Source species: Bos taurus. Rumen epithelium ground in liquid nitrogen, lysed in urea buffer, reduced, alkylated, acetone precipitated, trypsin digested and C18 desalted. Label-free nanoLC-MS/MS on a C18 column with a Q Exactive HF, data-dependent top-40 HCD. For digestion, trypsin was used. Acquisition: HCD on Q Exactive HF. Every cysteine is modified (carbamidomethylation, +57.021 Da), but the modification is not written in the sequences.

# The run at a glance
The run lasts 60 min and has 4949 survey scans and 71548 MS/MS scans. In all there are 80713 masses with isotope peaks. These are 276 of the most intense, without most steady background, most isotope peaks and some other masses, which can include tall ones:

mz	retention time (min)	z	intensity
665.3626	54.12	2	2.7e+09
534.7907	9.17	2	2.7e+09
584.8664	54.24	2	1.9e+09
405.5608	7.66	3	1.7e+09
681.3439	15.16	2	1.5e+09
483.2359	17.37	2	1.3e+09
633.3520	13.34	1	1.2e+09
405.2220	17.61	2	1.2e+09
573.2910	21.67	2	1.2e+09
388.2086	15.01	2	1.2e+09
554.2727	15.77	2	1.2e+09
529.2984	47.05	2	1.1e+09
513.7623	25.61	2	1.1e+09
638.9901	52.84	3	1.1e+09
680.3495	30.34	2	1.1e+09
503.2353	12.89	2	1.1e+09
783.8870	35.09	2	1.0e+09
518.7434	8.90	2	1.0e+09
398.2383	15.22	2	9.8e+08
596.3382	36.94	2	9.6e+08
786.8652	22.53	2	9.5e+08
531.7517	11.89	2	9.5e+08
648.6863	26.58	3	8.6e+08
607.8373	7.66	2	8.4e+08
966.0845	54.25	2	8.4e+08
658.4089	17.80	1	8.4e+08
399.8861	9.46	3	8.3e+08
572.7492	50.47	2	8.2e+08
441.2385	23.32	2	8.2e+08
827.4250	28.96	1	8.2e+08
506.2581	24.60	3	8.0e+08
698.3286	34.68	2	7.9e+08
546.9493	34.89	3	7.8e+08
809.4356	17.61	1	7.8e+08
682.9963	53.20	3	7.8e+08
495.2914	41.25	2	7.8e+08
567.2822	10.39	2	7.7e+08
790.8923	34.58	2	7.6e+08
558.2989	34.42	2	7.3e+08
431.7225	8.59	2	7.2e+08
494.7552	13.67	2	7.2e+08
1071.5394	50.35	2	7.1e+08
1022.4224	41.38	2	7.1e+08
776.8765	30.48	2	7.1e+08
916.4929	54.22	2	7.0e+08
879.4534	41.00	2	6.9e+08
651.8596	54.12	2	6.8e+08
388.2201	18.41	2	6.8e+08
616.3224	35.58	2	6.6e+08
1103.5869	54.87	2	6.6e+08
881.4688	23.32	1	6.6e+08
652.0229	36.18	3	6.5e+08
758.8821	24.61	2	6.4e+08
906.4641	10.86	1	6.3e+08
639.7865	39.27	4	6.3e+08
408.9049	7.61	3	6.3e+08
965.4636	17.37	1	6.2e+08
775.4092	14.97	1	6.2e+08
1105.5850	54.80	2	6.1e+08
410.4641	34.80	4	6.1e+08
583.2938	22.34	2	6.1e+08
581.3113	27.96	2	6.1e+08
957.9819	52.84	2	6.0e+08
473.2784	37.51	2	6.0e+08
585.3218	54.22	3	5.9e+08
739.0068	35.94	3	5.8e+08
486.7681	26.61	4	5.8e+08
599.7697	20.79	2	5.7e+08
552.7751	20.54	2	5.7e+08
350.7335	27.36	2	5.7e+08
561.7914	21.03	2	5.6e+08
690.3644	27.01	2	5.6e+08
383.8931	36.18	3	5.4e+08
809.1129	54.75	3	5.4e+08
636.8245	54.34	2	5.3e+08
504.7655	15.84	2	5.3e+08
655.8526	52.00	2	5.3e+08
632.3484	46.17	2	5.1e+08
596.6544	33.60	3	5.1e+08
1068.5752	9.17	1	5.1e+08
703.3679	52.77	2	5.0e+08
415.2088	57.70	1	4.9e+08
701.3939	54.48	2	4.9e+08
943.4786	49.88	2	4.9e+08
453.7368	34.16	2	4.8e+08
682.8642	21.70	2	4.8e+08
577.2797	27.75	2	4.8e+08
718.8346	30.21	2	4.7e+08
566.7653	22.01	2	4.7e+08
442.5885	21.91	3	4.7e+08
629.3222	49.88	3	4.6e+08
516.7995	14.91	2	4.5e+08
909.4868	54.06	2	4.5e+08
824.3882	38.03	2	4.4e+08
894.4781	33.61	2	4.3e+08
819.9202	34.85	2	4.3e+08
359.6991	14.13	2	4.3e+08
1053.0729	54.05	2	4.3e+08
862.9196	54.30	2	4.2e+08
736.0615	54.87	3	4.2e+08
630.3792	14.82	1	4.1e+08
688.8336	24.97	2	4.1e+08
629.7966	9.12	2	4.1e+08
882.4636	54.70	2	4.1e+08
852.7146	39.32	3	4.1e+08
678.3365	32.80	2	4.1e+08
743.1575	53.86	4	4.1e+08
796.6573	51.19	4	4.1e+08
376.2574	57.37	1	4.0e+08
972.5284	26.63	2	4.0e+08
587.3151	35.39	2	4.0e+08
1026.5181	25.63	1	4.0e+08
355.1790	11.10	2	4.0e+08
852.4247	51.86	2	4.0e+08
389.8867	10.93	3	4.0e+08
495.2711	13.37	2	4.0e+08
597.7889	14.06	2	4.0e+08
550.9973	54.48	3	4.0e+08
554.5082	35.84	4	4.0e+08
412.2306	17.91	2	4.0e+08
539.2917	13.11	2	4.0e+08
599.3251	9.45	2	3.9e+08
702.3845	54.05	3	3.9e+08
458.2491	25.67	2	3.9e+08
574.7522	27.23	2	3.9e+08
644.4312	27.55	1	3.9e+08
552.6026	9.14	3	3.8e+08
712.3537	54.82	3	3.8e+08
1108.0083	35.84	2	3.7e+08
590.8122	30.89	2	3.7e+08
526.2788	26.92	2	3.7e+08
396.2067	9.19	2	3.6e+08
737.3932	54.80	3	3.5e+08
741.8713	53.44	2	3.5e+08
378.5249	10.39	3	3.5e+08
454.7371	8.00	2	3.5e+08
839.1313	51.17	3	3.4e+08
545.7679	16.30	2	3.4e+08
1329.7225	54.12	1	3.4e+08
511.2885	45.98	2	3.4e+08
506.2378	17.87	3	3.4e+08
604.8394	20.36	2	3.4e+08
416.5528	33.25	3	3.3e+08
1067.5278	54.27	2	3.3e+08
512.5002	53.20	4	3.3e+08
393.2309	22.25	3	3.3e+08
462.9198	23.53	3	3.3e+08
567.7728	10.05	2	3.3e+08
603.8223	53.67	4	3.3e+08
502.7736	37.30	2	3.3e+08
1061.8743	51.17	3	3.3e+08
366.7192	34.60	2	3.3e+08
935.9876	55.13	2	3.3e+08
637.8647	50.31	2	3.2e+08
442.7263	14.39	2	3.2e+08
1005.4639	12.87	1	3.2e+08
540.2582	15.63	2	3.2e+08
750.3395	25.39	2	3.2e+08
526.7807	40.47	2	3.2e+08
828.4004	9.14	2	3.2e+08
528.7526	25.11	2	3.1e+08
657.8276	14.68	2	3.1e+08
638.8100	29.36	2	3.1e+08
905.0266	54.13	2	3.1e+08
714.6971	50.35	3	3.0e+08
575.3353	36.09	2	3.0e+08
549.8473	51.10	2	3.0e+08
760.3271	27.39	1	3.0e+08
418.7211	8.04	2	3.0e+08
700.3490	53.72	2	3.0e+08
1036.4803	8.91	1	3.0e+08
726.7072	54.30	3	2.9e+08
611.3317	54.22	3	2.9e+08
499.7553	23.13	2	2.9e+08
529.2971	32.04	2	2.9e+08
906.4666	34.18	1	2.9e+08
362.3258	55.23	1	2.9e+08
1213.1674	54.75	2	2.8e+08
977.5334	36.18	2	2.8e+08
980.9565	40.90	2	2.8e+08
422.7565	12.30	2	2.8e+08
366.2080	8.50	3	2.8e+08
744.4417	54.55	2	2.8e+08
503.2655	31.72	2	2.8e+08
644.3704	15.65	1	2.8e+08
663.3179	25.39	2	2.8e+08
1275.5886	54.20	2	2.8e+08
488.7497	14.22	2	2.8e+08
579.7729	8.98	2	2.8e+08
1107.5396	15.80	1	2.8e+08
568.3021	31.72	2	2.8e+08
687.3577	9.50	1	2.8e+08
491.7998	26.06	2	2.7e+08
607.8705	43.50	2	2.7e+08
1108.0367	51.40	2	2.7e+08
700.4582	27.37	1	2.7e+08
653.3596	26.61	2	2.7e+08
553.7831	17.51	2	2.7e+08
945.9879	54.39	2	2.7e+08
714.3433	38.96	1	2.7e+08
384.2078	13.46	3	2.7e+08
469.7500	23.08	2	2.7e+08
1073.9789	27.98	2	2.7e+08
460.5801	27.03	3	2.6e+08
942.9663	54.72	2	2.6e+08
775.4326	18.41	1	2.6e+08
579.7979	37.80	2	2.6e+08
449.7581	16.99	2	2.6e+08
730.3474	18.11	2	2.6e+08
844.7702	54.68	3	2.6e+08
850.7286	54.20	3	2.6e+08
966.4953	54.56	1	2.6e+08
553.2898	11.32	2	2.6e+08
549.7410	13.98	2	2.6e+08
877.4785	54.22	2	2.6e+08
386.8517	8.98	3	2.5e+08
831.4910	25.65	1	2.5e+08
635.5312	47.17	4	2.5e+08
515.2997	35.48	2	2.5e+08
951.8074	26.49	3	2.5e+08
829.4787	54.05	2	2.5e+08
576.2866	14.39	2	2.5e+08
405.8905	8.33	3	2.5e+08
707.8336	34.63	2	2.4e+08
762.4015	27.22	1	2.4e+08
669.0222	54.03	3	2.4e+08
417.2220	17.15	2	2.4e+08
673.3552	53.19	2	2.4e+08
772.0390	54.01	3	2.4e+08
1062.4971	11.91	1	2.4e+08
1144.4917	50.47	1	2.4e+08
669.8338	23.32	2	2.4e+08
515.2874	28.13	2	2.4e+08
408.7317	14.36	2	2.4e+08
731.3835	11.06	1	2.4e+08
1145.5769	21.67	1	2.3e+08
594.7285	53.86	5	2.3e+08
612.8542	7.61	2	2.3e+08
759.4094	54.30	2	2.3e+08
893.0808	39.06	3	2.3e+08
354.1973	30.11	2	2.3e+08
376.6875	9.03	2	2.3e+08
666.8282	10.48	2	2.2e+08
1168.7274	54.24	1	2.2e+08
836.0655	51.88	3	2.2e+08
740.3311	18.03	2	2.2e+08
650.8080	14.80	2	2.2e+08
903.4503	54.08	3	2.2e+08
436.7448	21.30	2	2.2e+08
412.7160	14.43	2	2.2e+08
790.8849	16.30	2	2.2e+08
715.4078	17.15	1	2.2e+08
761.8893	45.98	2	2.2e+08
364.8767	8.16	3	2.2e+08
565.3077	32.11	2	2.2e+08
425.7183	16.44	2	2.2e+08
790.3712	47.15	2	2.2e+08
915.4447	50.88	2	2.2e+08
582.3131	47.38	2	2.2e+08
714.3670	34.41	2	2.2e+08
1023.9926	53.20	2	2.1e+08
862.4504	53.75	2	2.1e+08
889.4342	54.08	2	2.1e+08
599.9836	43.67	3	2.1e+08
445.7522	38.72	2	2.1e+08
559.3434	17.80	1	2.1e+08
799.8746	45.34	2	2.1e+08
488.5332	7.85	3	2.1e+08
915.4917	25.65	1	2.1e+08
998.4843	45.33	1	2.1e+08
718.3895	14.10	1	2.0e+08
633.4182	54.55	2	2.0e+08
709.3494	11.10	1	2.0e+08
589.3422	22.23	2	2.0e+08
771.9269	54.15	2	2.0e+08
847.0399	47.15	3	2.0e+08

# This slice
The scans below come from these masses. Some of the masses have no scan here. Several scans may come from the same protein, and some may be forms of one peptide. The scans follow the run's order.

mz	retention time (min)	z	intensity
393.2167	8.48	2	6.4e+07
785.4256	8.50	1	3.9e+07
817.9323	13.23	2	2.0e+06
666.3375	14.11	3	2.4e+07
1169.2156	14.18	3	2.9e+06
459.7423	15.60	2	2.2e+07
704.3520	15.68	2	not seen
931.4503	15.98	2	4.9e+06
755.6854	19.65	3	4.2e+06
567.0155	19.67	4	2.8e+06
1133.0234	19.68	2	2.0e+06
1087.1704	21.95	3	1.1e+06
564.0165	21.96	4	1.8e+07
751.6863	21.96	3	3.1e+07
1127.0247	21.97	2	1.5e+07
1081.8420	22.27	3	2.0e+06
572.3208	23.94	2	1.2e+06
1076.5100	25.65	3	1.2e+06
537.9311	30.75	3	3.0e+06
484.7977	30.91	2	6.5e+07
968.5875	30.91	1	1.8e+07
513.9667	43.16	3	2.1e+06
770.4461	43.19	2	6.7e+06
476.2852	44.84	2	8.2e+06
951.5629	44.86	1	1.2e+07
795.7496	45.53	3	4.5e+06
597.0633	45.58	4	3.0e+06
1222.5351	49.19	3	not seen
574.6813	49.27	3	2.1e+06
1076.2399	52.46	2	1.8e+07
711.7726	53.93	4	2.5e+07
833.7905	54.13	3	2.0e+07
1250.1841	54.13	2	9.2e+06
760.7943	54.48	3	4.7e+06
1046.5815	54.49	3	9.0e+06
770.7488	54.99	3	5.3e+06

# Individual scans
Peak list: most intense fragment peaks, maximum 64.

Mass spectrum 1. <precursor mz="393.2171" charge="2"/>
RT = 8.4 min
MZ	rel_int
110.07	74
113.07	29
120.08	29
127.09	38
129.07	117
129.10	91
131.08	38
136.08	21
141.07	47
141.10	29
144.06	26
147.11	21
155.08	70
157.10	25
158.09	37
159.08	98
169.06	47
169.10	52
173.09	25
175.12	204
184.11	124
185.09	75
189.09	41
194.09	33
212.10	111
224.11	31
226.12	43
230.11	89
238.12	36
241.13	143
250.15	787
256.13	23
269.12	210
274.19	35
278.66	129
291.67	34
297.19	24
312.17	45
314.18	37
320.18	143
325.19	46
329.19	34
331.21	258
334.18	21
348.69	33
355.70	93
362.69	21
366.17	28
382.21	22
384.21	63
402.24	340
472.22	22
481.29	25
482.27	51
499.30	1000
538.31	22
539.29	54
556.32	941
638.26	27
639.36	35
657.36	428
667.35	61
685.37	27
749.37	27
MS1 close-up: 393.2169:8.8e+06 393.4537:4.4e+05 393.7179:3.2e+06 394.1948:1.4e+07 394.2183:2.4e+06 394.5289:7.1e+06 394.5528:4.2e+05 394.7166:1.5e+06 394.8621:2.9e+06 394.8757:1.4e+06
Peak labels:
y1+ 175.12
y2+ 274.19
y3+ 331.21
y4+ 402.24
y5+ 499.30
y5++ 250.15
y6+ 556.32
y6++ 278.66
y7+ 657.36
y7++ 329.19
b2+ 129.07
b3+ 230.11
y1-NH3+ 158.09
y3-NH3+ 314.18
y5-NH3+ 482.27
y6-NH3+ 539.29
y7-H2O+ 639.36
y7-H2O++ 320.18
y8-H2O++ 355.70
b3-H2O+ 212.10
b4-H2O+ 269.12
b5-H2O+ 366.17
precursor-H2O++ 384.21
internal GP-CO 127.09
internal GV-CO 129.10
internal TG-CO 131.08
internal TG-H2O 141.07
internal PA-CO 141.10
internal GP 155.08
internal GV 157.10
internal TG 159.08
internal PA 169.10
internal AT 173.09
internal GPA 226.12
internal TGP-H2O 238.12
internal TGP 256.13
internal PAGV 325.19
Best candidate: GATGPAGVR, probability 99%

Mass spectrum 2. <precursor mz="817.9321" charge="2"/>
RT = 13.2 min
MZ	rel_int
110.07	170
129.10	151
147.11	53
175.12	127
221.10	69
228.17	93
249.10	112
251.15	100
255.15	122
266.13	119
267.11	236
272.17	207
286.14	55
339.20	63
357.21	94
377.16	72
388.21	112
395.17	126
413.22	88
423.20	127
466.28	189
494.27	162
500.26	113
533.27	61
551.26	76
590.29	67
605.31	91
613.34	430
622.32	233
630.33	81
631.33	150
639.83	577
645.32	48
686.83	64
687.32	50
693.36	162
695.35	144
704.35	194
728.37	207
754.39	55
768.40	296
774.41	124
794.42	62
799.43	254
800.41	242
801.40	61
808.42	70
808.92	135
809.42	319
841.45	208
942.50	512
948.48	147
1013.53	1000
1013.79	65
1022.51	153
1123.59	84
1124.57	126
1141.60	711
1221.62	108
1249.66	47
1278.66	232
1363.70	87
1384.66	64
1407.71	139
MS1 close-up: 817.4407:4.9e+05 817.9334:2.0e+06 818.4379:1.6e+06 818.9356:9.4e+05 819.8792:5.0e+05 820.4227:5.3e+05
Peak labels:
y1+ 175.12
y2+ 272.17
y4+ 500.26
y5+ 613.34
y6+ 728.37
y7+ 841.45
y8+ 942.50
y9+ 1013.53
y10+ 1141.60
y11+ 1278.66
y11++ 639.83
y12+ 1407.71
y12++ 704.35
y13++ 768.40
b2+ 228.17
b3+ 357.21
b4+ 494.27
b5+ 622.32
b6+ 693.36
b7+ 794.42
b9+ 1022.51
b11+ 1249.66
b12+ 1363.70
y2-NH3+ 255.15
y10-H2O+ 1123.59
y10-NH3+ 1124.57
y11-NH3++ 631.33
y12-H2O++ 695.35
b3-H2O+ 339.20
b5-NH3+ 605.31
a4+ 466.28
precursor-H2O++ 808.92
precursor-NH3++ 809.42
internal EH-H2O 249.10
internal HQ 266.13
internal EH 267.11
internal EHQ-H2O 377.16
internal EHQ 395.17
imm. H 110.07
Best candidate: VKEHQATLDINNPR, probability 99%

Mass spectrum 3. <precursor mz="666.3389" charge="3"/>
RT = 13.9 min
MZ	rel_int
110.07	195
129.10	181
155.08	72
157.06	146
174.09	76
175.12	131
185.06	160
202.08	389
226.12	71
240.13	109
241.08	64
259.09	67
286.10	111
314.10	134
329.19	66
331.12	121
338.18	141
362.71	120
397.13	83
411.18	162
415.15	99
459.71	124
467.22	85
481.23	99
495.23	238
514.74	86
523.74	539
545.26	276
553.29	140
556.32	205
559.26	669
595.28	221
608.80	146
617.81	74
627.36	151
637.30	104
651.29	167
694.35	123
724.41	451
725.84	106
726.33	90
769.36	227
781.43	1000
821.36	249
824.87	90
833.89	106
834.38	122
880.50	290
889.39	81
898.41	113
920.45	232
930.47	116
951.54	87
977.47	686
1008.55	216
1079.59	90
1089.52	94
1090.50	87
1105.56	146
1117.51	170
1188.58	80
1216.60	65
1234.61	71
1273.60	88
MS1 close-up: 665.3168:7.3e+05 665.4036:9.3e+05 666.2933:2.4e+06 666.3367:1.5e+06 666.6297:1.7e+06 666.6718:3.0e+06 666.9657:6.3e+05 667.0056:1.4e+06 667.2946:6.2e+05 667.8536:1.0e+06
Peak labels:
y1+ 175.12
y3+ 329.19
y6+ 556.32
y7+ 627.36
y8+ 724.41
y8++ 362.71
y9+ 781.43
y10+ 880.50
y11+ 951.54
y12+ 1008.55
y13+ 1079.59
y21++ 930.47
b6+ 651.29
b8+ 821.36
b8++ 411.18
b9++ 459.71
b10++ 495.23
b11++ 523.74
b12+ 1117.51
b12++ 559.26
b13++ 608.80
b14+ 1273.60
b14++ 637.30
b11-H2O++ 514.74
a12+ 1089.52
internal GP 155.08
internal P(ox)GPAGA 467.22
imm. H 110.07
Best candidate: HGNRGEP(ox)GPAGAVGPAGAVGPR, probability 75%

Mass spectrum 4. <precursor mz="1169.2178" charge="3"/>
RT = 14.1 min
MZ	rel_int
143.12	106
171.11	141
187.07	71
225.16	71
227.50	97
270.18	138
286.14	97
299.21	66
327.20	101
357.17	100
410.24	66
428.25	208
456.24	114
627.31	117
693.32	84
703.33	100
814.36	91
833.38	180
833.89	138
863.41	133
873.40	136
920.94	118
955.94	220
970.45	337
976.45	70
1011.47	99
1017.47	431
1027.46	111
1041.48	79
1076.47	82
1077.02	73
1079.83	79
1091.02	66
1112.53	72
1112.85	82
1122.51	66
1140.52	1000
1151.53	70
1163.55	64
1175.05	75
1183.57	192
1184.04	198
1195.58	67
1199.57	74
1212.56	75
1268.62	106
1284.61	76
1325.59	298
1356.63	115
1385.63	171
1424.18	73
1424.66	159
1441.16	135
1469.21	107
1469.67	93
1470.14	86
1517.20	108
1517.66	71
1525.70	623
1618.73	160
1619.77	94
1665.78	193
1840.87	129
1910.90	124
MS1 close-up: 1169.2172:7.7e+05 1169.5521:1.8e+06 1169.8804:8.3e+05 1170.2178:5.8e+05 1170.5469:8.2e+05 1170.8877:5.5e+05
Peak labels:
y7+ 703.33
y9+ 873.40
y10+ 970.45
y11+ 1027.46
y12+ 1140.52
y14+ 1325.59
y15+ 1424.66
y18+ 1665.78
y18++ 833.38
y25++ 1184.04
y26++ 1212.56
y33++ 1525.70
y35++ 1618.73
b2+ 171.11
b3+ 270.18
b4+ 327.20
b5+ 456.24
b14+ 1268.62
b20+ 1840.87
b20++ 920.94
b23++ 1041.48
b24++ 1091.02
b26++ 1183.57
y12-H2O+ 1122.51
y33-NH3++ 1517.20
b26-NH3++ 1175.05
a2+ 143.12
a4+ 299.21
a5+ 428.25
precursor-NH3+++ 1163.55
internal GE 187.07
internal VGE 286.14
Best candidate: GLVGEP(ox)GP(ox)AGSKGESGNKGEP(ox)GAVGQP(ox)GPP(ox)GPSGEEGK, probability 25%

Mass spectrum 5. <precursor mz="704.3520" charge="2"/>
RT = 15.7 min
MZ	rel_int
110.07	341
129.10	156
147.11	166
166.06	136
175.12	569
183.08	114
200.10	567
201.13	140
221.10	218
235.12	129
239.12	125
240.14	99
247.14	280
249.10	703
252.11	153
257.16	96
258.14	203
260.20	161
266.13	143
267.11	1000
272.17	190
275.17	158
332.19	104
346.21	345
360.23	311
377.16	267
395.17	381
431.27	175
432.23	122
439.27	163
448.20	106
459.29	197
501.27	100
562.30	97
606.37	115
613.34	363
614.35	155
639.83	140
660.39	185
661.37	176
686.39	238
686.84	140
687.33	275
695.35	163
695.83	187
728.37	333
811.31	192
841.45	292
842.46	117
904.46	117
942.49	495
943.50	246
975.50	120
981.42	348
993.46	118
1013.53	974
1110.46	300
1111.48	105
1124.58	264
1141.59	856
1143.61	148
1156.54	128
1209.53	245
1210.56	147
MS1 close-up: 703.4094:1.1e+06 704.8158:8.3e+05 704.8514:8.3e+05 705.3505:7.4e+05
Against scan 2, this peptide measures about 227.16 Da lighter. The peaks in common include scan 2's y2+, y5+, y6+, y7+, y8+, y9+, y10+ and y11++. Shifted by that mass: that scan's b4+ to 267.11 (b2+ here), b5+ to 395.17 (b3+ here).
Peak labels:
y1+ 175.12
y2+ 272.17
y5+ 613.34
y6+ 728.37
y7+ 841.45
y8+ 942.49
y9+ 1013.53
y10+ 1141.59
y11++ 639.83
b2+ 267.11
b3+ 395.17
y10-NH3+ 1124.58
y10-H2O++ 562.30
b2-H2O+ 249.10
b3-H2O+ 377.16
b4-H2O+ 448.20
a2+ 239.12
precursor-H2O++ 695.35
precursor-NH3++ 695.83
internal QA 200.10
imm. H 110.07
Best candidate: EHQATLDINNPR, probability 99%

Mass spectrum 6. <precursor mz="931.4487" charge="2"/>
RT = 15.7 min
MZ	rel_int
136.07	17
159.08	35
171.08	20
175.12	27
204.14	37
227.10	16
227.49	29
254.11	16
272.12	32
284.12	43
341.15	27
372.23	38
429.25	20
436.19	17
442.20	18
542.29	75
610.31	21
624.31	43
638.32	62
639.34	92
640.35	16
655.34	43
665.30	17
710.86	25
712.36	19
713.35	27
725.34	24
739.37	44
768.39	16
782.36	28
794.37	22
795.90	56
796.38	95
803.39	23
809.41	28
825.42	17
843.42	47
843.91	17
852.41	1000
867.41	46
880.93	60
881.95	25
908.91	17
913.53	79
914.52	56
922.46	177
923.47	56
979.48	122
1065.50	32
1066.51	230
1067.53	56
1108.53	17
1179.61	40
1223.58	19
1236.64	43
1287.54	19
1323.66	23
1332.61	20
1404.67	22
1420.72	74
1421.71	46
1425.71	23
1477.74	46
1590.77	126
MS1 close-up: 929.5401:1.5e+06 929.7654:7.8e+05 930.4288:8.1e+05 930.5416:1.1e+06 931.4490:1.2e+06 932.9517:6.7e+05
Peak labels:
y2+ 204.14
y4+ 372.23
y5+ 429.25
y6+ 542.29
y7+ 655.34
y8+ 712.36
y9+ 825.42
y10+ 922.46
y11+ 979.48
y12+ 1066.51
y13+ 1179.61
y14+ 1236.64
y15+ 1323.66
y16+ 1420.72
y16++ 710.86
y17+ 1477.74
y17++ 739.37
y18+ 1590.77
y18++ 795.90
y19++ 852.41
y20++ 880.93
b2+ 159.08
b3+ 272.12
b5+ 442.20
b9+ 796.38
y7-NH3+ 638.32
y14-NH3++ 610.31
y19-H2O++ 843.42
y19-NH3++ 843.91
b3-H2O+ 254.11
b8-H2O+ 665.30
a9+ 768.39
internal GP(ox) 171.08
internal P(ox)P(ox) 227.10
internal GP(ox)P(ox) 284.12
internal GP(ox)P(ox)G 341.15
Best candidate: TGP(ox)P(ox)GPSGISGPP(ox)GP(ox)P(ox)GPAGK, probability 70%; or TGP(ox)P(ox)GPSGISGP(ox)PGP(ox)P(ox)GPAGK, probability 5%

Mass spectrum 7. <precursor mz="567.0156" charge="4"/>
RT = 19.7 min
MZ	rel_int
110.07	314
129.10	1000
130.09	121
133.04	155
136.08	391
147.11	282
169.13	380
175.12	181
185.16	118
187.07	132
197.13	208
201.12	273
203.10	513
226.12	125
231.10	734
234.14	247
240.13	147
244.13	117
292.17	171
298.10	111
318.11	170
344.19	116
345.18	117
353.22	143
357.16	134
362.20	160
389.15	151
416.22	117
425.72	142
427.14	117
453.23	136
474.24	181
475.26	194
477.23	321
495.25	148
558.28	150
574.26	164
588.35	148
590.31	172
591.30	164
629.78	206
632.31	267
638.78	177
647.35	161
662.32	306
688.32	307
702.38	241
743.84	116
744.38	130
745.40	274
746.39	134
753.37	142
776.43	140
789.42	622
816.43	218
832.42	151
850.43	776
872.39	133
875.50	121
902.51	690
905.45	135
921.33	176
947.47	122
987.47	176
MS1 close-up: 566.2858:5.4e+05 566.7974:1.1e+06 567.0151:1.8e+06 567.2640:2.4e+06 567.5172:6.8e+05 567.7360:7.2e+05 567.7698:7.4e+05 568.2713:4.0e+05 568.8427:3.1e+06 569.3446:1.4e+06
Peak labels:
y1+ 147.11
y2+ 234.14
y3+ 362.20
y4+ 477.23
y5+ 590.31
y6+ 753.37
y7+ 850.43
y7++ 425.72
y8+ 987.47
y9++ 574.26
y10++ 638.78
y11++ 688.32
b2+ 292.17
b8++ 495.25
y1-H2O+ 129.10
y1-NH3+ 130.09
y3-H2O+ 344.19
y3-NH3+ 345.18
y7-H2O+ 832.42
y10-H2O++ 629.78
y12-NH3++ 743.84
b7-H2O+ 872.39
internal PVC 357.16
internal VEC 389.15
internal ECH 427.14
imm. H 110.07
imm. C(cam) 133.04
imm. Y 136.08
Best candidate: YKPVCNQVECHPYLN(deam)QSK, probability 99%

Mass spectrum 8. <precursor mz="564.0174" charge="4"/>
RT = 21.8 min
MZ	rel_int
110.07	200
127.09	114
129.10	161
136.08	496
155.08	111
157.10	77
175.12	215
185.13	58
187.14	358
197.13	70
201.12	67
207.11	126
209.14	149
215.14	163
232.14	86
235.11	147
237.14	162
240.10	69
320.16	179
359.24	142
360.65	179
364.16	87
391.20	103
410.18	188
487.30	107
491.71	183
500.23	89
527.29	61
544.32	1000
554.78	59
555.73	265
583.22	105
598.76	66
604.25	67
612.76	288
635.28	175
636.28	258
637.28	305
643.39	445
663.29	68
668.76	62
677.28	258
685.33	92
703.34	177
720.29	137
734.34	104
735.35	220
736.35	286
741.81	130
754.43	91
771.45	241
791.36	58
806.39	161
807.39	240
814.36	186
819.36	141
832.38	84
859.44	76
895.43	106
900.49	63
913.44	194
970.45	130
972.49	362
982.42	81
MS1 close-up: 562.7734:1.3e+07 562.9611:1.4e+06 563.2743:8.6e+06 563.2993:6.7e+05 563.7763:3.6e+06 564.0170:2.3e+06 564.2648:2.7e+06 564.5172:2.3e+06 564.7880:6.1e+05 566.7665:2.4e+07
Peak labels:
y1+ 175.12
y3+ 359.24
y4+ 487.30
y5+ 544.32
y6+ 643.39
y7+ 771.45
y8+ 900.49
b2+ 237.14
b5+ 583.22
b6+ 720.29
b6++ 360.65
b7+ 819.36
b7++ 410.18
b8+ 982.42
b8++ 491.71
b10++ 612.76
b11++ 677.28
b12++ 741.81
y5-NH3+ 527.29
y7-NH3+ 754.43
b10-NH3++ 604.25
b11-NH3++ 668.76
a2+ 209.14
a7+ 791.36
internal VG-CO 129.10
internal VG 157.10
internal AI 185.13
internal VYQ 391.20
imm. H 110.07
imm. Y 136.08
Best candidate: HVDCAHVYQNEEQVGQAIR, probability 99%

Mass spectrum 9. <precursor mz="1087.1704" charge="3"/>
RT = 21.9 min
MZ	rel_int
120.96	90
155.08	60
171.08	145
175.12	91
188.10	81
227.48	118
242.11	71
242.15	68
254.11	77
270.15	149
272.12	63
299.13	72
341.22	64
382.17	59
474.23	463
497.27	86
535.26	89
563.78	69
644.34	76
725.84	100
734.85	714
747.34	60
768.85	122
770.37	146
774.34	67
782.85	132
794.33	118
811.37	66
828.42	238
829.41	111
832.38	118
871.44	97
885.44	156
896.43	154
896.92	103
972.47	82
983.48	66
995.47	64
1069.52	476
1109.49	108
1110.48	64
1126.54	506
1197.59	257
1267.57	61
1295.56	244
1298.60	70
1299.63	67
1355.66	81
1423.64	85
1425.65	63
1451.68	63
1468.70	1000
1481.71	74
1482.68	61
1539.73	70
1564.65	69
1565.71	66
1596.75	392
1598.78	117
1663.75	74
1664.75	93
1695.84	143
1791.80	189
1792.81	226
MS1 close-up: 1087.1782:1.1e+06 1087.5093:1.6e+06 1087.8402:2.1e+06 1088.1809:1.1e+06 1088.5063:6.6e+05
Peak labels:
y1+ 175.12
y4+ 474.23
y6+ 644.34
y8+ 828.42
y9+ 885.44
y10+ 972.47
y11+ 1069.52
y11++ 535.26
y12+ 1126.54
y12++ 563.78
y13+ 1197.59
y15+ 1355.66
y16+ 1468.70
y16++ 734.85
y17+ 1539.73
y17++ 770.37
y18+ 1596.75
y19+ 1695.84
b2+ 155.08
b3+ 242.11
b4+ 299.13
b12+ 1109.49
b14+ 1295.56
b17++ 782.85
b18+ 1663.75
b18++ 832.38
b20+ 1791.80
b20++ 896.43
y16-NH3+ 1451.68
y16-H2O++ 725.84
b17-NH3++ 774.34
internal GP(ox) 171.08
internal P(ox)GT-H2O 254.11
internal P(ox)GV 270.15
internal P(ox)GT 272.12
b18+ 13C 1664.75
b20+ 13C 1792.81
Best candidate: GPSGP(ox)P(ox)GP(ox)DGNKGEP(ox)GVVGAP(ox)GTAGPSGPSGLP(ox)GER, probability 40%

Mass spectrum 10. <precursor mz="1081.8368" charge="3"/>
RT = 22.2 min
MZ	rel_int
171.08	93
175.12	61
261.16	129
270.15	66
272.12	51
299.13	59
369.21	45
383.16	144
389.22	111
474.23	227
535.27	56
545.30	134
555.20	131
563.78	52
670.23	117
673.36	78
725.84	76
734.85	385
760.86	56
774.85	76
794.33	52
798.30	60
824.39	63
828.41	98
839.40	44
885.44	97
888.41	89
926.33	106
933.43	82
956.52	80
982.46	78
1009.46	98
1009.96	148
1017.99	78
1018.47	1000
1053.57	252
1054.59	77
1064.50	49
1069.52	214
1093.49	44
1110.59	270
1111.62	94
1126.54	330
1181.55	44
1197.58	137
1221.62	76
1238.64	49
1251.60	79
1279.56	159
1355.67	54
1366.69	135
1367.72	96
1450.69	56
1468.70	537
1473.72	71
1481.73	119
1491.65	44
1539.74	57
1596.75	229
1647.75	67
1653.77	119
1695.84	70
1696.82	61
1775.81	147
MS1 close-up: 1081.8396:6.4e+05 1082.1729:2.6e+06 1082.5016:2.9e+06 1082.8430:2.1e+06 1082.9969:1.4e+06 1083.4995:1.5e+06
Peak labels:
y1+ 175.12
y4+ 474.23
y8+ 828.41
y9+ 885.44
y11+ 1069.52
y11++ 535.27
y12+ 1126.54
y12++ 563.78
y13+ 1197.58
y15+ 1355.67
y16+ 1468.70
y16++ 734.85
y17+ 1539.74
y18+ 1596.75
y19+ 1695.84
b4+ 299.13
b9+ 794.33
b12+ 1093.49
b14+ 1279.56
b17++ 774.85
b18+ 1647.75
b18++ 824.39
b20+ 1775.81
b20++ 888.41
y16-H2O+ 1450.69
y16-H2O++ 725.84
internal GP(ox) 171.08
internal P(ox)GV 270.15
internal P(ox)GT 272.12
internal P(ox)GVV 369.21
internal P(ox)GPD 383.16
Best candidate: GPSGP(ox)P(ox)GPDGNKGEP(ox)GVVGAP(ox)GTAGPSGPSGLP(ox)GER, probability 10%; or GPSGPP(ox)GP(ox)DGNKGEP(ox)GVVGAP(ox)GTAGPSGPSGLP(ox)GER, probability 10%; or GP(ox)SGPP(ox)GPDGNKGEP(ox)GVVGAP(ox)GTAGPSGPSGLP(ox)GER, probability 10%

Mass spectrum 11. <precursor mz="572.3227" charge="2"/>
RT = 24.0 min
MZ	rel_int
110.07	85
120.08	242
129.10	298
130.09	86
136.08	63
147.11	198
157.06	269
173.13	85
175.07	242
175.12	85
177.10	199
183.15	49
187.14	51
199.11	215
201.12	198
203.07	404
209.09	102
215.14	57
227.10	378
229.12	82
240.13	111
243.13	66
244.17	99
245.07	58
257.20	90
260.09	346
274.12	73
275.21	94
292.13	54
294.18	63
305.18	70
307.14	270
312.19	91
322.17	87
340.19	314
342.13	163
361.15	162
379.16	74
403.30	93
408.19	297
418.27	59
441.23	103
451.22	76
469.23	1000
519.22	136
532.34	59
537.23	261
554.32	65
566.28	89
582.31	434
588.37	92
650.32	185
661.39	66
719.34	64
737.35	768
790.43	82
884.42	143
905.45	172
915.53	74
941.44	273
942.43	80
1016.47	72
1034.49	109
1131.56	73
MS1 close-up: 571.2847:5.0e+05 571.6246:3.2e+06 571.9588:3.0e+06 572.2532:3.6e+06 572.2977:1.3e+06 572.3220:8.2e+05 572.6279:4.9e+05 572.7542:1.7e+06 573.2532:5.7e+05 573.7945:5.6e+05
Peak labels:
y1+ 147.11
y3+ 305.18
y4+ 418.27
y6+ 588.37
y10+ 915.53
b2+ 229.12
y1-H2O+ 129.10
y1-NH3+ 130.09
a2+ 201.12
Best candidate: VENGGVAVLTGK, probability 90%
Likely interfering peptide: SDGFSIETCK (2+), giving b2+ 203.07, b3+ 260.09, y2+ 307.14, y3+ 408.19, y4+ 537.23, y5+ 650.32, y6+ 737.35, y7+ 884.42, y8+ 941.44

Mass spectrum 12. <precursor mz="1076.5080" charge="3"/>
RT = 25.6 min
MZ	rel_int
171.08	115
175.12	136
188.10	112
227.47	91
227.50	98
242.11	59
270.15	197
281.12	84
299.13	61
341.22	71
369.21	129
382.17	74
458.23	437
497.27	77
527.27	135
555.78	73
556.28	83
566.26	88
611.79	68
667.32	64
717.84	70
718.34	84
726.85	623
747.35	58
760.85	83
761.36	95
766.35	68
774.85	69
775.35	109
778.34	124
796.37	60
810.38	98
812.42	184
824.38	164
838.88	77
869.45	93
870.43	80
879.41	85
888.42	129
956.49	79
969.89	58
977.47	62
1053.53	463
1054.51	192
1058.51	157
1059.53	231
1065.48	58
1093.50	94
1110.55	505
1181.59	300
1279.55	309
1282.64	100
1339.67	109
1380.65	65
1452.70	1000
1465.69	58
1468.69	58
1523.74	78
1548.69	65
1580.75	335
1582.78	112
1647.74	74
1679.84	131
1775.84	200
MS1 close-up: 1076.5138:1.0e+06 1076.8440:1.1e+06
Peak labels:
y1+ 175.12
y4+ 458.23
y8+ 812.42
y9+ 869.45
y10+ 956.49
y11+ 1053.53
y11++ 527.27
y12+ 1110.55
y12++ 555.78
y13+ 1181.59
y14+ 1282.64
y15+ 1339.67
y16+ 1452.70
y16++ 726.85
y17+ 1523.74
y18+ 1580.75
y19+ 1679.84
b3+ 242.11
b4+ 299.13
b7+ 566.26
b12+ 1093.50
b14+ 1279.55
b17+ 1548.69
b17++ 774.85
b18+ 1647.74
b18++ 824.38
b20+ 1775.84
b20++ 888.42
y16-H2O++ 717.84
y16-NH3++ 718.34
b4-H2O+ 281.12
b17-NH3++ 766.35
b20-H2O++ 879.41
internal P(ox)G 171.08
internal P(ox)GV 270.15
internal P(ox)GVV 369.21
internal P(ox)GVVGA 497.27
y12++ 13C 556.28
b17++ 13C 775.35
Best candidate: GPSGPP(ox)GP(ox)DGNKGEP(ox)GVVGAP(ox)GTAGPSGPSGLPGER, probability 55%; or GPSGP(ox)P(ox)GPDGNKGEP(ox)GVVGAP(ox)GTAGPSGPSGLPGER, probability 10%

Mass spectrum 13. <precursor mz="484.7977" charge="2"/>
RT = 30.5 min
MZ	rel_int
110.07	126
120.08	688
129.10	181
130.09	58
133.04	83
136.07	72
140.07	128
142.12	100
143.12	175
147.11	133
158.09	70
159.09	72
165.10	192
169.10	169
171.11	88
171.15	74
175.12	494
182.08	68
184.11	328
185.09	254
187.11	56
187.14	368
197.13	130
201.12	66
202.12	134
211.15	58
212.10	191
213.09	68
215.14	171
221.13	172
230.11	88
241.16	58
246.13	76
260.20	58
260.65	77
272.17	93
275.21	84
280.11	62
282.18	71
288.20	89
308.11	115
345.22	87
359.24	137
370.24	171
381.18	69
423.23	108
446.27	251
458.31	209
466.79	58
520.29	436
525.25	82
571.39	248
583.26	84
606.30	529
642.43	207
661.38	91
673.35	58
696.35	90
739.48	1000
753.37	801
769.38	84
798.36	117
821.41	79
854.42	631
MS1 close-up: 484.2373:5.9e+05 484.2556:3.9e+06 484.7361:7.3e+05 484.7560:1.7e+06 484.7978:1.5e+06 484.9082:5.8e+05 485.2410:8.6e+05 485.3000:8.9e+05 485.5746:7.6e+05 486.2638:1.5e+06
Peak labels:
y1+ 175.12
y2+ 288.20
y3+ 359.24
y4+ 458.31
y5+ 571.39
y6+ 642.43
y7+ 739.48
y7++ 370.24
b2+ 230.11
y1-NH3+ 158.09
b2-H2O+ 212.10
b2-NH3+ 213.09
b4-NH3+ 381.18
a2+ 202.12
internal PAL 282.18
Best candidate: QTPALVALR, probability 99%

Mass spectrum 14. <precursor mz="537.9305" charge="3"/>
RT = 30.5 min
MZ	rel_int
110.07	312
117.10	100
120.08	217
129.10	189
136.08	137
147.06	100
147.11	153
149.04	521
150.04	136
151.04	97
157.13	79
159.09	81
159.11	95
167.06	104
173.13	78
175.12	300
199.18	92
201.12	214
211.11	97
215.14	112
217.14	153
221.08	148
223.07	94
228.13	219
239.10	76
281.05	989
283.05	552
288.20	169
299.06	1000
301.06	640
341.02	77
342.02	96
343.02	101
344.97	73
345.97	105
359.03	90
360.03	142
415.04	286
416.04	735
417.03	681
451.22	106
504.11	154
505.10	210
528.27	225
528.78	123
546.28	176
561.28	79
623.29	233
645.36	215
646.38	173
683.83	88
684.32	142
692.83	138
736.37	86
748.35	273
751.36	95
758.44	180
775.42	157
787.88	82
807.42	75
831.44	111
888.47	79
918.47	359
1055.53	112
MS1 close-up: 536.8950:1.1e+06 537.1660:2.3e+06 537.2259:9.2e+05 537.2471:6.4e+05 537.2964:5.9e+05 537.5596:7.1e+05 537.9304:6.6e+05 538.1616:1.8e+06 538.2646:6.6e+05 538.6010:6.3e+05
Peak labels:
y1+ 175.12
y2+ 288.20
y4+ 546.28
y5+ 645.36
y6+ 758.44
y7+ 918.47
y8+ 1055.53
y8++ 528.27
y11++ 692.83
b2+ 228.13
y7-NH3++ 451.22
y11-H2O++ 683.83
y11-NH3++ 684.32
y12-NH3++ 748.35
b2-NH3+ 211.11
imm. H 110.07
Best candidate: VQEEAHCLVEELR, probability 99%

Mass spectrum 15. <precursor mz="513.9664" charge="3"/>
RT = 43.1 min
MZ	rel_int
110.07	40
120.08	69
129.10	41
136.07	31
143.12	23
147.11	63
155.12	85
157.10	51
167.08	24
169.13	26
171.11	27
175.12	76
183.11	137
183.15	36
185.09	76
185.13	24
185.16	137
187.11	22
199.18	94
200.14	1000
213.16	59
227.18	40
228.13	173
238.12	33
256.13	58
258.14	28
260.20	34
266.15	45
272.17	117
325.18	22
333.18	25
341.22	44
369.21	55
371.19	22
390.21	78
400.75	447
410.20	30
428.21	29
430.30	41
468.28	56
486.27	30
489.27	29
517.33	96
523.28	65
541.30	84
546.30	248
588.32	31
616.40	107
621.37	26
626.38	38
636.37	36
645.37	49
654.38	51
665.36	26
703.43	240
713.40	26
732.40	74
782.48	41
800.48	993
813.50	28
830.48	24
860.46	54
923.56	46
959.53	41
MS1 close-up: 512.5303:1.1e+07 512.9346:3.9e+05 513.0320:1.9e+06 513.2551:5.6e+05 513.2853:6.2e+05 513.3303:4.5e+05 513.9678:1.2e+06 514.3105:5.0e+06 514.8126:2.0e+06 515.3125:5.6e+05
Peak labels:
y1+ 175.12
y4+ 390.21
y6+ 546.30
y7+ 645.37
y8+ 732.40
y9+ 860.46
y10+ 959.53
b2+ 213.16
b5+ 468.28
a2+ 185.16
Best candidate: VLPSAIVQSVGVSAGR, probability 99%
Likely interfering peptide: NLPSVSGLLK (2+), giving y1+ 147.11, b2+ 228.13, y2+ 260.20, y4+ 430.30, y5+ 517.33, y6+ 616.40, y7+ 703.43, y8+ 800.48

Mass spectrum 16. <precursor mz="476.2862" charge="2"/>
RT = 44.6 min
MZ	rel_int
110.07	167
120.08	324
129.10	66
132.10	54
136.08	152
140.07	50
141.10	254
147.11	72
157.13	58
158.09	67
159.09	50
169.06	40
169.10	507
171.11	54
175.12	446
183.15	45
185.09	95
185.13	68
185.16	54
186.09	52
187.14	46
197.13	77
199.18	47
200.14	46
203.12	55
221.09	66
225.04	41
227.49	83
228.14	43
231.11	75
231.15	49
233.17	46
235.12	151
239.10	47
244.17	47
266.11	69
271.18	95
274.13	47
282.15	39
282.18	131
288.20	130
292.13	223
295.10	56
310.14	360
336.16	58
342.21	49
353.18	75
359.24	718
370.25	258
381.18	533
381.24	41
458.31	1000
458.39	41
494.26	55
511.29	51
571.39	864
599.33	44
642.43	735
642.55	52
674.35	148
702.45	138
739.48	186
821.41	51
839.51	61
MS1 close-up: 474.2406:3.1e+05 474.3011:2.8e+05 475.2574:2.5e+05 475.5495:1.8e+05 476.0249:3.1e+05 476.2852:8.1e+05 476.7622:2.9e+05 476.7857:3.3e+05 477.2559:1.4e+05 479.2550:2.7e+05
Against scan 13, this peptide measures about 17.02 Da lighter. The peaks in common include scan 13's y1+, y2+, y3+, y4+, y5+, y6+, y7+ and y7++.
Peak labels:
y1+ 175.12
y2+ 288.20
y3+ 359.24
y4+ 458.31
y5+ 571.39
y6+ 642.43
y7+ 739.48
y7++ 370.25
b3+ 310.14
b4+ 381.18
b5+ 494.26
y1-NH3+ 158.09
y2-NH3+ 271.18
y3-NH3+ 342.21
b3-H2O+ 292.13
a2+ 185.09
a3+ 282.15
a4+ 353.18
internal PA-CO 141.10
internal AL-CO 157.13
internal PA 169.10
internal VA 171.11
internal AL 185.13
internal PAL 282.18
Best candidate: (pyro)-QTPALVALR, probability 99%

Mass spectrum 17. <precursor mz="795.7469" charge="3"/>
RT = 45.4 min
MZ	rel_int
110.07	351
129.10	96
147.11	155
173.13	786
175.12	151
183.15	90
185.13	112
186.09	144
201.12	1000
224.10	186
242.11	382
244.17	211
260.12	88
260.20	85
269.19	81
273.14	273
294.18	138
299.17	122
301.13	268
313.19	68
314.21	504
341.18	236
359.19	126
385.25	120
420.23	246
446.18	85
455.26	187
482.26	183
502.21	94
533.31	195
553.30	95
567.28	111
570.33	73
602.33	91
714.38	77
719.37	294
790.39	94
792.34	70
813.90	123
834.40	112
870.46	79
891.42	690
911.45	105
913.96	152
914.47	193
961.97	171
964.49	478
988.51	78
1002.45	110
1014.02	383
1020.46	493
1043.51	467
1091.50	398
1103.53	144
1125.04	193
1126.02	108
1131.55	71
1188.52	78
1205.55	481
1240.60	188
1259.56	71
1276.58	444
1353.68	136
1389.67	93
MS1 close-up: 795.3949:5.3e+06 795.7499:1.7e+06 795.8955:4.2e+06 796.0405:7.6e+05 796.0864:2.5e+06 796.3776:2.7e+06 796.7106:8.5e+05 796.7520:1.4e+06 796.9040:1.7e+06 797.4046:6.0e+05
Peak labels:
y1+ 147.11
y2+ 244.17
y4+ 455.26
y5+ 602.33
y8+ 988.51
y9+ 1103.53
y10+ 1240.60
y11+ 1353.68
y14++ 813.90
y15++ 870.46
y16++ 913.96
y17++ 964.49
y18++ 1014.02
b3+ 260.12
b4+ 359.19
y1-H2O+ 129.10
b3-H2O+ 242.11
b4-H2O+ 341.18
internal DEKE 502.21
imm. H 110.07
y16++ 13C 914.47
Best candidate: GTTVVTSLSSVLHDEKEFPNPK, probability 99%

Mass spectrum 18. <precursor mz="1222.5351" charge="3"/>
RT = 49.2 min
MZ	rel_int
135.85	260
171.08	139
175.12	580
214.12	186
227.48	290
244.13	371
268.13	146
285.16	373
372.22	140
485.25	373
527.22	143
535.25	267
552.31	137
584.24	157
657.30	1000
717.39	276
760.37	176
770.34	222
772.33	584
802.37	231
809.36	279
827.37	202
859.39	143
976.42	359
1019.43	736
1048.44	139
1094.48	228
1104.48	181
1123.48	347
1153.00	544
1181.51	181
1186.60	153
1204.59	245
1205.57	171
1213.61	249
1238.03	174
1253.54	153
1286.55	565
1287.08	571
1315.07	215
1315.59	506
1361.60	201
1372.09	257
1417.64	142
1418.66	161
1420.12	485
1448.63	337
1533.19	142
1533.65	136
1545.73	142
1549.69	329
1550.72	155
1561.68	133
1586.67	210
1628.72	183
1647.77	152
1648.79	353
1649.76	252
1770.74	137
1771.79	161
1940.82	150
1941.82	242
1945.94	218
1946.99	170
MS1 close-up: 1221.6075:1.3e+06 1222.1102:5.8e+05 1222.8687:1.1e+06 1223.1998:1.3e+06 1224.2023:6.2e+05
Peak labels:
y1+ 175.12
y3+ 485.25
y5+ 657.30
y6+ 772.33
y8+ 976.42
y9+ 1123.48
y14+ 1586.67
y16+ 1770.74
y18+ 1940.82
y19++ 1019.43
y21++ 1104.48
y22++ 1153.00
y23++ 1181.51
y24++ 1238.03
y25++ 1286.55
y26++ 1315.07
y28++ 1420.12
y29++ 1448.63
b9+ 770.34
b10+ 827.37
b13+ 1094.48
b16+ 1361.60
b19+ 1628.72
b6-H2O+ 527.22
b7-H2O+ 584.24
b10-H2O+ 809.36
internal P(ox)G 171.08
internal GPP(ox) 268.13
internal PP(ox)GPP(ox)G 535.25
y18+ 13C 1941.82
Best candidate: GSQGSQGPAGPP(ox)GPP(ox)GPP(ox)GPP(ox)GPSGGGYEFGFDGDFYR, probability 35%

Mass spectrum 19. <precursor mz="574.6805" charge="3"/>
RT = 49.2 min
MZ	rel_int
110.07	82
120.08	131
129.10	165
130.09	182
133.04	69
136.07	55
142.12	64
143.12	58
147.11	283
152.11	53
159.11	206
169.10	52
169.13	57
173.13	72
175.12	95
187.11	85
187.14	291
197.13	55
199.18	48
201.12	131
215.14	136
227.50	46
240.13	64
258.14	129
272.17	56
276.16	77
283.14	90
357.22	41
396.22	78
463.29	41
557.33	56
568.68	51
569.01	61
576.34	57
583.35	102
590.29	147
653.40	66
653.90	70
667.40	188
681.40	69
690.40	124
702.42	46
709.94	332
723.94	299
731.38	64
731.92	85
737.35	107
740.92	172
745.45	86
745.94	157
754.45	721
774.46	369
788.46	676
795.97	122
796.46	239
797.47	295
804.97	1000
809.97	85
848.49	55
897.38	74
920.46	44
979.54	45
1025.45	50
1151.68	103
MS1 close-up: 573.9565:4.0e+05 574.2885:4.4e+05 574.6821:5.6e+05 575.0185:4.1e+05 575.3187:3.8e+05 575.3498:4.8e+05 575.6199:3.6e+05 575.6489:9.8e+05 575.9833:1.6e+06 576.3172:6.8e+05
Peak labels:
y1+ 147.11
y2+ 276.16
y5+ 557.33
y6++ 357.22
y8++ 463.29
y10+ 1151.68
y10++ 576.34
y13++ 754.45
y14++ 804.97
b2+ 215.14
b10++ 583.35
b12++ 667.40
b13++ 723.94
b14++ 788.46
y1-H2O+ 129.10
y1-NH3+ 130.09
y2-H2O+ 258.14
y12-NH3++ 702.42
y13-H2O++ 745.45
y13-NH3++ 745.94
y14-H2O++ 795.97
y14-NH3++ 796.46
b2-H2O+ 197.13
a2+ 187.14
precursor-H2O+++ 568.68
precursor-NH3+++ 569.01
internal PA 169.10
internal SL-CO 173.13
internal SL 201.12
Best candidate: LTSLRPELVRPALEK, probability 99%

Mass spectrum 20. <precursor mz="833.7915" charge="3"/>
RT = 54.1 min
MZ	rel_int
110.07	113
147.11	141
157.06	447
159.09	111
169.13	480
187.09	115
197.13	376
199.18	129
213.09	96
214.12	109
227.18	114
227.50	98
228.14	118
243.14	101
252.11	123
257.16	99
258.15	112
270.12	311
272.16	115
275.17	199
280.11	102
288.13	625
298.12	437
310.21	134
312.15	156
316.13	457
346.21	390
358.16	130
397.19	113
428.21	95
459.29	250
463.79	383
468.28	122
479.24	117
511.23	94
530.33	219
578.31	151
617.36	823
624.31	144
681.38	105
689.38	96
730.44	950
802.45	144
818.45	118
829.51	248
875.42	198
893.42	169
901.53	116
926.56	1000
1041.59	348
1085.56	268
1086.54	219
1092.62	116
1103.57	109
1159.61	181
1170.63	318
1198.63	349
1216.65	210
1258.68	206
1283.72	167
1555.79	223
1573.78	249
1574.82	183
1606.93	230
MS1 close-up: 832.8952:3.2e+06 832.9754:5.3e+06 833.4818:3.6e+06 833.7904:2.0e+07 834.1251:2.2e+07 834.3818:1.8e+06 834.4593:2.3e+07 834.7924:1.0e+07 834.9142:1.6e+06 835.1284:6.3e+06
Peak labels:
y1+ 147.11
y2+ 275.17
y3+ 346.21
y4+ 459.29
y5+ 530.33
y6+ 617.36
y7+ 730.44
y8+ 829.51
y9+ 926.56
y9++ 463.79
y10+ 1041.59
y11+ 1170.63
y12+ 1283.72
y15+ 1606.93
y20++ 1092.62
b2+ 316.13
b7+ 893.42
b9+ 1103.57
b10+ 1216.65
y2-H2O+ 257.16
y2-NH3+ 258.15
b2-H2O+ 298.12
b3-H2O+ 397.19
b4-H2O+ 511.23
b5-H2O+ 624.31
b7-H2O+ 875.42
b9-H2O+ 1085.56
b9-NH3+ 1086.54
b10-H2O+ 1198.63
b13-H2O+ 1555.79
a2+ 288.13
internal PV-CO 169.13
internal PV 197.13
internal IL-CO 199.18
internal VN 214.12
internal IL 227.18
internal LSA 272.16
internal PVL 310.21
internal DPV 312.15
internal LED 358.16
internal PVLSA 468.28
internal PILLED 681.38
imm. H 110.07
imm. W 159.09
Best candidate: EWVNLNHPILLEDPVLSAIAQK, probability 99%

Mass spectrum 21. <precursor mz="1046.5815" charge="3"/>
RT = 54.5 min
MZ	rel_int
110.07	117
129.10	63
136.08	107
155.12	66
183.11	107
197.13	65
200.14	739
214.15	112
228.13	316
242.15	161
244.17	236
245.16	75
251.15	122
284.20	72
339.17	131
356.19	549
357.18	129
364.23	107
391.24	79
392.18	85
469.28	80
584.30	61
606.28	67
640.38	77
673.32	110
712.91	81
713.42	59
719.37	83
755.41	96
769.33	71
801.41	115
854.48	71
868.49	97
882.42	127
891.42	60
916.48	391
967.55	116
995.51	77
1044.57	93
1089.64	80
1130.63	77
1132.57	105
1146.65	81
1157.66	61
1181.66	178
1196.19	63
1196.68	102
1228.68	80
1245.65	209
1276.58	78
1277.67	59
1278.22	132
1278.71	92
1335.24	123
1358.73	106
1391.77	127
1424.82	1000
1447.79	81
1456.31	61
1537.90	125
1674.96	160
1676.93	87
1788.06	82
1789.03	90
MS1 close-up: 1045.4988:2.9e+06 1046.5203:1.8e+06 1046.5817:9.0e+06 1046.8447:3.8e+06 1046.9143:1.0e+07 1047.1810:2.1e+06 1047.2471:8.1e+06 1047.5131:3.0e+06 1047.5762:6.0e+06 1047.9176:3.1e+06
Peak labels:
y2+ 244.17
y3+ 391.24
y8+ 916.48
y9+ 1044.57
y10+ 1157.66
y11+ 1228.68
y13+ 1424.82
y13++ 712.91
y14+ 1537.90
y15+ 1674.96
y16+ 1788.06
y20++ 1146.65
y21++ 1196.19
y23++ 1335.24
y24++ 1391.77
b2+ 228.13
b3+ 356.19
b4+ 469.28
b5+ 584.30
b25++ 1447.79
y1-H2O+ 129.10
y7-H2O+ 801.41
b3-NH3+ 339.17
a2+ 200.14
internal PV 197.13
internal LQ-CO 214.15
internal LQ 242.15
internal IH 251.15
internal VAL 284.20
internal IIH 364.23
internal LDY 392.18
internal PGEELF 673.32
imm. H 110.07
imm. Y 136.08
y21++ 13C 1196.68
Best candidate: NLQLDYVDLYIIHIPVALKPGEELFPK, probability 99%

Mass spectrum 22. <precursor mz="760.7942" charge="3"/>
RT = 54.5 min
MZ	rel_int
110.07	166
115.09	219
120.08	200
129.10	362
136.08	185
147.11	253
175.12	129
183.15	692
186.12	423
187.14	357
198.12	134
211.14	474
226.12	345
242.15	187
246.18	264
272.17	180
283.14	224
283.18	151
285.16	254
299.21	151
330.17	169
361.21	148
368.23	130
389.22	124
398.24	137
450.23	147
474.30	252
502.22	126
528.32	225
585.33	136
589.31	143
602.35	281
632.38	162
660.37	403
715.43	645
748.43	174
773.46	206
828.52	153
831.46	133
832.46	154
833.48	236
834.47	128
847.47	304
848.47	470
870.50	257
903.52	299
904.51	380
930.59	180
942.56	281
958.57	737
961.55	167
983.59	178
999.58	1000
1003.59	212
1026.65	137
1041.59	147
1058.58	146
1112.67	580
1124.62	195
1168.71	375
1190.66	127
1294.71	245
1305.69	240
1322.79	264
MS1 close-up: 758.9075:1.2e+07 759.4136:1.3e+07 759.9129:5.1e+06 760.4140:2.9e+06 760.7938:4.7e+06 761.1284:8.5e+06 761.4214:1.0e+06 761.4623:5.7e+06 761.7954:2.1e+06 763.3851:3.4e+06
Peak labels:
y1+ 147.11
y2+ 246.18
y3+ 361.21
y4+ 474.30
y5+ 602.35
y6+ 715.43
y7+ 828.52
y8+ 942.56
y9+ 999.58
y10+ 1112.67
y12+ 1322.79
b2+ 186.12
b3+ 299.21
b8+ 748.43
b10+ 958.57
b11++ 528.32
b12+ 1168.71
y1-H2O+ 129.10
y5-NH3+ 585.33
internal LGN 285.16
internal ILGN 398.24
internal PPGPT 450.23
Best candidate: GKLPPGPTPLPILGNILQLDVK, probability 99%

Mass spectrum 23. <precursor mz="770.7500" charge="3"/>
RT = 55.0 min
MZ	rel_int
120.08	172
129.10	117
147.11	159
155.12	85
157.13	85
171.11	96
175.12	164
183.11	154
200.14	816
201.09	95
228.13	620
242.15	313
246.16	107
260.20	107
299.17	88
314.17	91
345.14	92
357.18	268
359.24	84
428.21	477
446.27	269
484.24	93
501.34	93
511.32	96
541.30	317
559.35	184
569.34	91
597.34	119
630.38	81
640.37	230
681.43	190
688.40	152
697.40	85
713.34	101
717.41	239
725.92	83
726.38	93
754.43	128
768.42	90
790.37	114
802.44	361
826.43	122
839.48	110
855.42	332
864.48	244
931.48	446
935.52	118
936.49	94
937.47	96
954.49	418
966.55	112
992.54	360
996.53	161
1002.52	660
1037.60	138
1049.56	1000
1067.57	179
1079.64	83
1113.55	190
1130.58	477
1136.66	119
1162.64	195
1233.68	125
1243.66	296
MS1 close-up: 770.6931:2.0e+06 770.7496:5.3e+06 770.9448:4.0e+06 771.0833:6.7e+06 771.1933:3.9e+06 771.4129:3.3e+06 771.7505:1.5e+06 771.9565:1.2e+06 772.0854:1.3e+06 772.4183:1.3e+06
Peak labels:
y1+ 175.12
y2+ 246.16
y3+ 359.24
y4+ 446.27
y5+ 559.35
y6+ 688.40
y7+ 802.44
y8+ 931.48
y9+ 1002.52
y10+ 1130.58
y11+ 1243.66
b2+ 242.15
b3+ 299.17
b6+ 597.34
b7+ 726.38
b8+ 855.42
b9+ 954.49
b10+ 1067.57
y10-NH3+ 1113.55
b9-NH3+ 937.47
b10-H2O+ 1049.56
b11-H2O+ 1162.64
a6+ 569.34
internal AE 201.09
internal NEL 357.18
internal GQIE 428.21
Best candidate: LQGGQIEEVILQAENELSLAR, probability 99%

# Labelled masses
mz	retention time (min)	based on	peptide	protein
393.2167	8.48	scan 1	GATGPAGVR	COL1A2
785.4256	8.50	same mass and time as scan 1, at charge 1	GATGPAGVR	COL1A2
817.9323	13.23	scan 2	VKEHQATLDINNPR	CYP2C90
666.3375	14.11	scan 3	HGNRGEP(ox)GPAGAVGPAGAVGPR (uncertain)	COL1A2, if the peptide is right
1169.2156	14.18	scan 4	GLVGEP(ox)GP(ox)AGSKGESGNKGEP(ox)GAVGQP(ox)GPP(ox)GPSGEEGK (only a guess)	COL1A2, if the peptide is right
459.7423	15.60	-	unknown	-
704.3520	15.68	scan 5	EHQATLDINNPR	CYP2C90
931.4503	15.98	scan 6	TGP(ox)P(ox)GPSGISGPP(ox)GP(ox)P(ox)GPAGK (uncertain)	COL1A2, if the peptide is right
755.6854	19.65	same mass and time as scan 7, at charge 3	YKPVCNQVECHPYLN(deam)QSK	NADP-dependent oxidoreductase domain-containing protein (A0ABI0NIP5)
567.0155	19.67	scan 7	YKPVCNQVECHPYLN(deam)QSK	NADP-dependent oxidoreductase domain-containing protein (A0ABI0NIP5)
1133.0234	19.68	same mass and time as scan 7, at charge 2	YKPVCNQVECHPYLN(deam)QSK	NADP-dependent oxidoreductase domain-containing protein (A0ABI0NIP5)
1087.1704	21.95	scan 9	GPSGP(ox)P(ox)GP(ox)DGNKGEP(ox)GVVGAP(ox)GTAGPSGPSGLP(ox)GER (only a guess)	COL1A2, if the peptide is right
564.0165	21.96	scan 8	HVDCAHVYQNEEQVGQAIR	NADP-dependent oxidoreductase domain-containing protein (A0ABI0NIP5)
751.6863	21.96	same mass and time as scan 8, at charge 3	HVDCAHVYQNEEQVGQAIR	NADP-dependent oxidoreductase domain-containing protein (A0ABI0NIP5)
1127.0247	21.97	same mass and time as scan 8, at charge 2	HVDCAHVYQNEEQVGQAIR	NADP-dependent oxidoreductase domain-containing protein (A0ABI0NIP5)
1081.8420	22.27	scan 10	GPSGP(ox)P(ox)GPDGNKGEP(ox)GVVGAP(ox)GTAGPSGPSGLP(ox)GER (only a guess)	COL1A2, if the peptide is right
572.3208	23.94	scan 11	VENGGVAVLTGK	AIFM1
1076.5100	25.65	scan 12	GPSGPP(ox)GP(ox)DGNKGEP(ox)GVVGAP(ox)GTAGPSGPSGLPGER (uncertain)	COL1A2, if the peptide is right
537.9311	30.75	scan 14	VQEEAHCLVEELR	CYP2C90
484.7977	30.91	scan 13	QTPALVALR	NADP-dependent oxidoreductase domain-containing protein (A0ABI0NIP5)
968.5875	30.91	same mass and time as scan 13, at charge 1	QTPALVALR	NADP-dependent oxidoreductase domain-containing protein (A0ABI0NIP5)
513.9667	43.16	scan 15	VLPSAIVQSVGVSAGR	AIFM1
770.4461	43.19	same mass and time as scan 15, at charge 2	VLPSAIVQSVGVSAGR	AIFM1
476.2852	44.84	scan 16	(pyro)-QTPALVALR	NADP-dependent oxidoreductase domain-containing protein (A0ABI0NIP5)
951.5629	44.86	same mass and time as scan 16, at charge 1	(pyro)-QTPALVALR	NADP-dependent oxidoreductase domain-containing protein (A0ABI0NIP5)
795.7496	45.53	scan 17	GTTVVTSLSSVLHDEKEFPNPK	CYP2C90
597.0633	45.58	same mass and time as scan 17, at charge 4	GTTVVTSLSSVLHDEKEFPNPK	CYP2C90
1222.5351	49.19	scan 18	GSQGSQGPAGPP(ox)GPP(ox)GPP(ox)GPP(ox)GPSGGGYEFGFDGDFYR (only a guess)	COL1A2, if the peptide is right
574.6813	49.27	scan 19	LTSLRPELVRPALEK	NADP-dependent oxidoreductase domain-containing protein (A0ABI0NIP5)
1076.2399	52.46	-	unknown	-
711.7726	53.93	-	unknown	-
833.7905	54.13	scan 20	EWVNLNHPILLEDPVLSAIAQK	NADP-dependent oxidoreductase domain-containing protein (A0ABI0NIP5)
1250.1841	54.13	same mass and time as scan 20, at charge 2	EWVNLNHPILLEDPVLSAIAQK	NADP-dependent oxidoreductase domain-containing protein (A0ABI0NIP5)
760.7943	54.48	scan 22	GKLPPGPTPLPILGNILQLDVK	CYP2C90
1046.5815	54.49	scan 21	NLQLDYVDLYIIHIPVALKPGEELFPK	NADP-dependent oxidoreductase domain-containing protein (A0ABI0NIP5)
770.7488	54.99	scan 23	LQGGQIEEVILQAENELSLAR	NDUFA5

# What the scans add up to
- Scans 2, 5, 14, 17 and 22: 5 peptides of unspecific monooxygenase (CYP2C90, A0AAA9TR99). These scans cover residues 27-48, 145-157, 248-261 and 397-418 of its 503 residues.
- Scans 7, 8, 13, 16, 19, 20 and 21: 6 peptides of NADP-dependent oxidoreductase domain-containing protein (LOC538060, A0ABI0NIP5). These scans cover residues 48-66, 87-101, 105-131, 184-201, 226-247 and 250-258 of its 323 residues.
- Scans 11 and 15: 2 peptides of Apoptosis-inducing factor 1, mitochondrial (AIFM1, E1BJA2). These scans cover residues 220-231 and 363-378 of its 622 residues.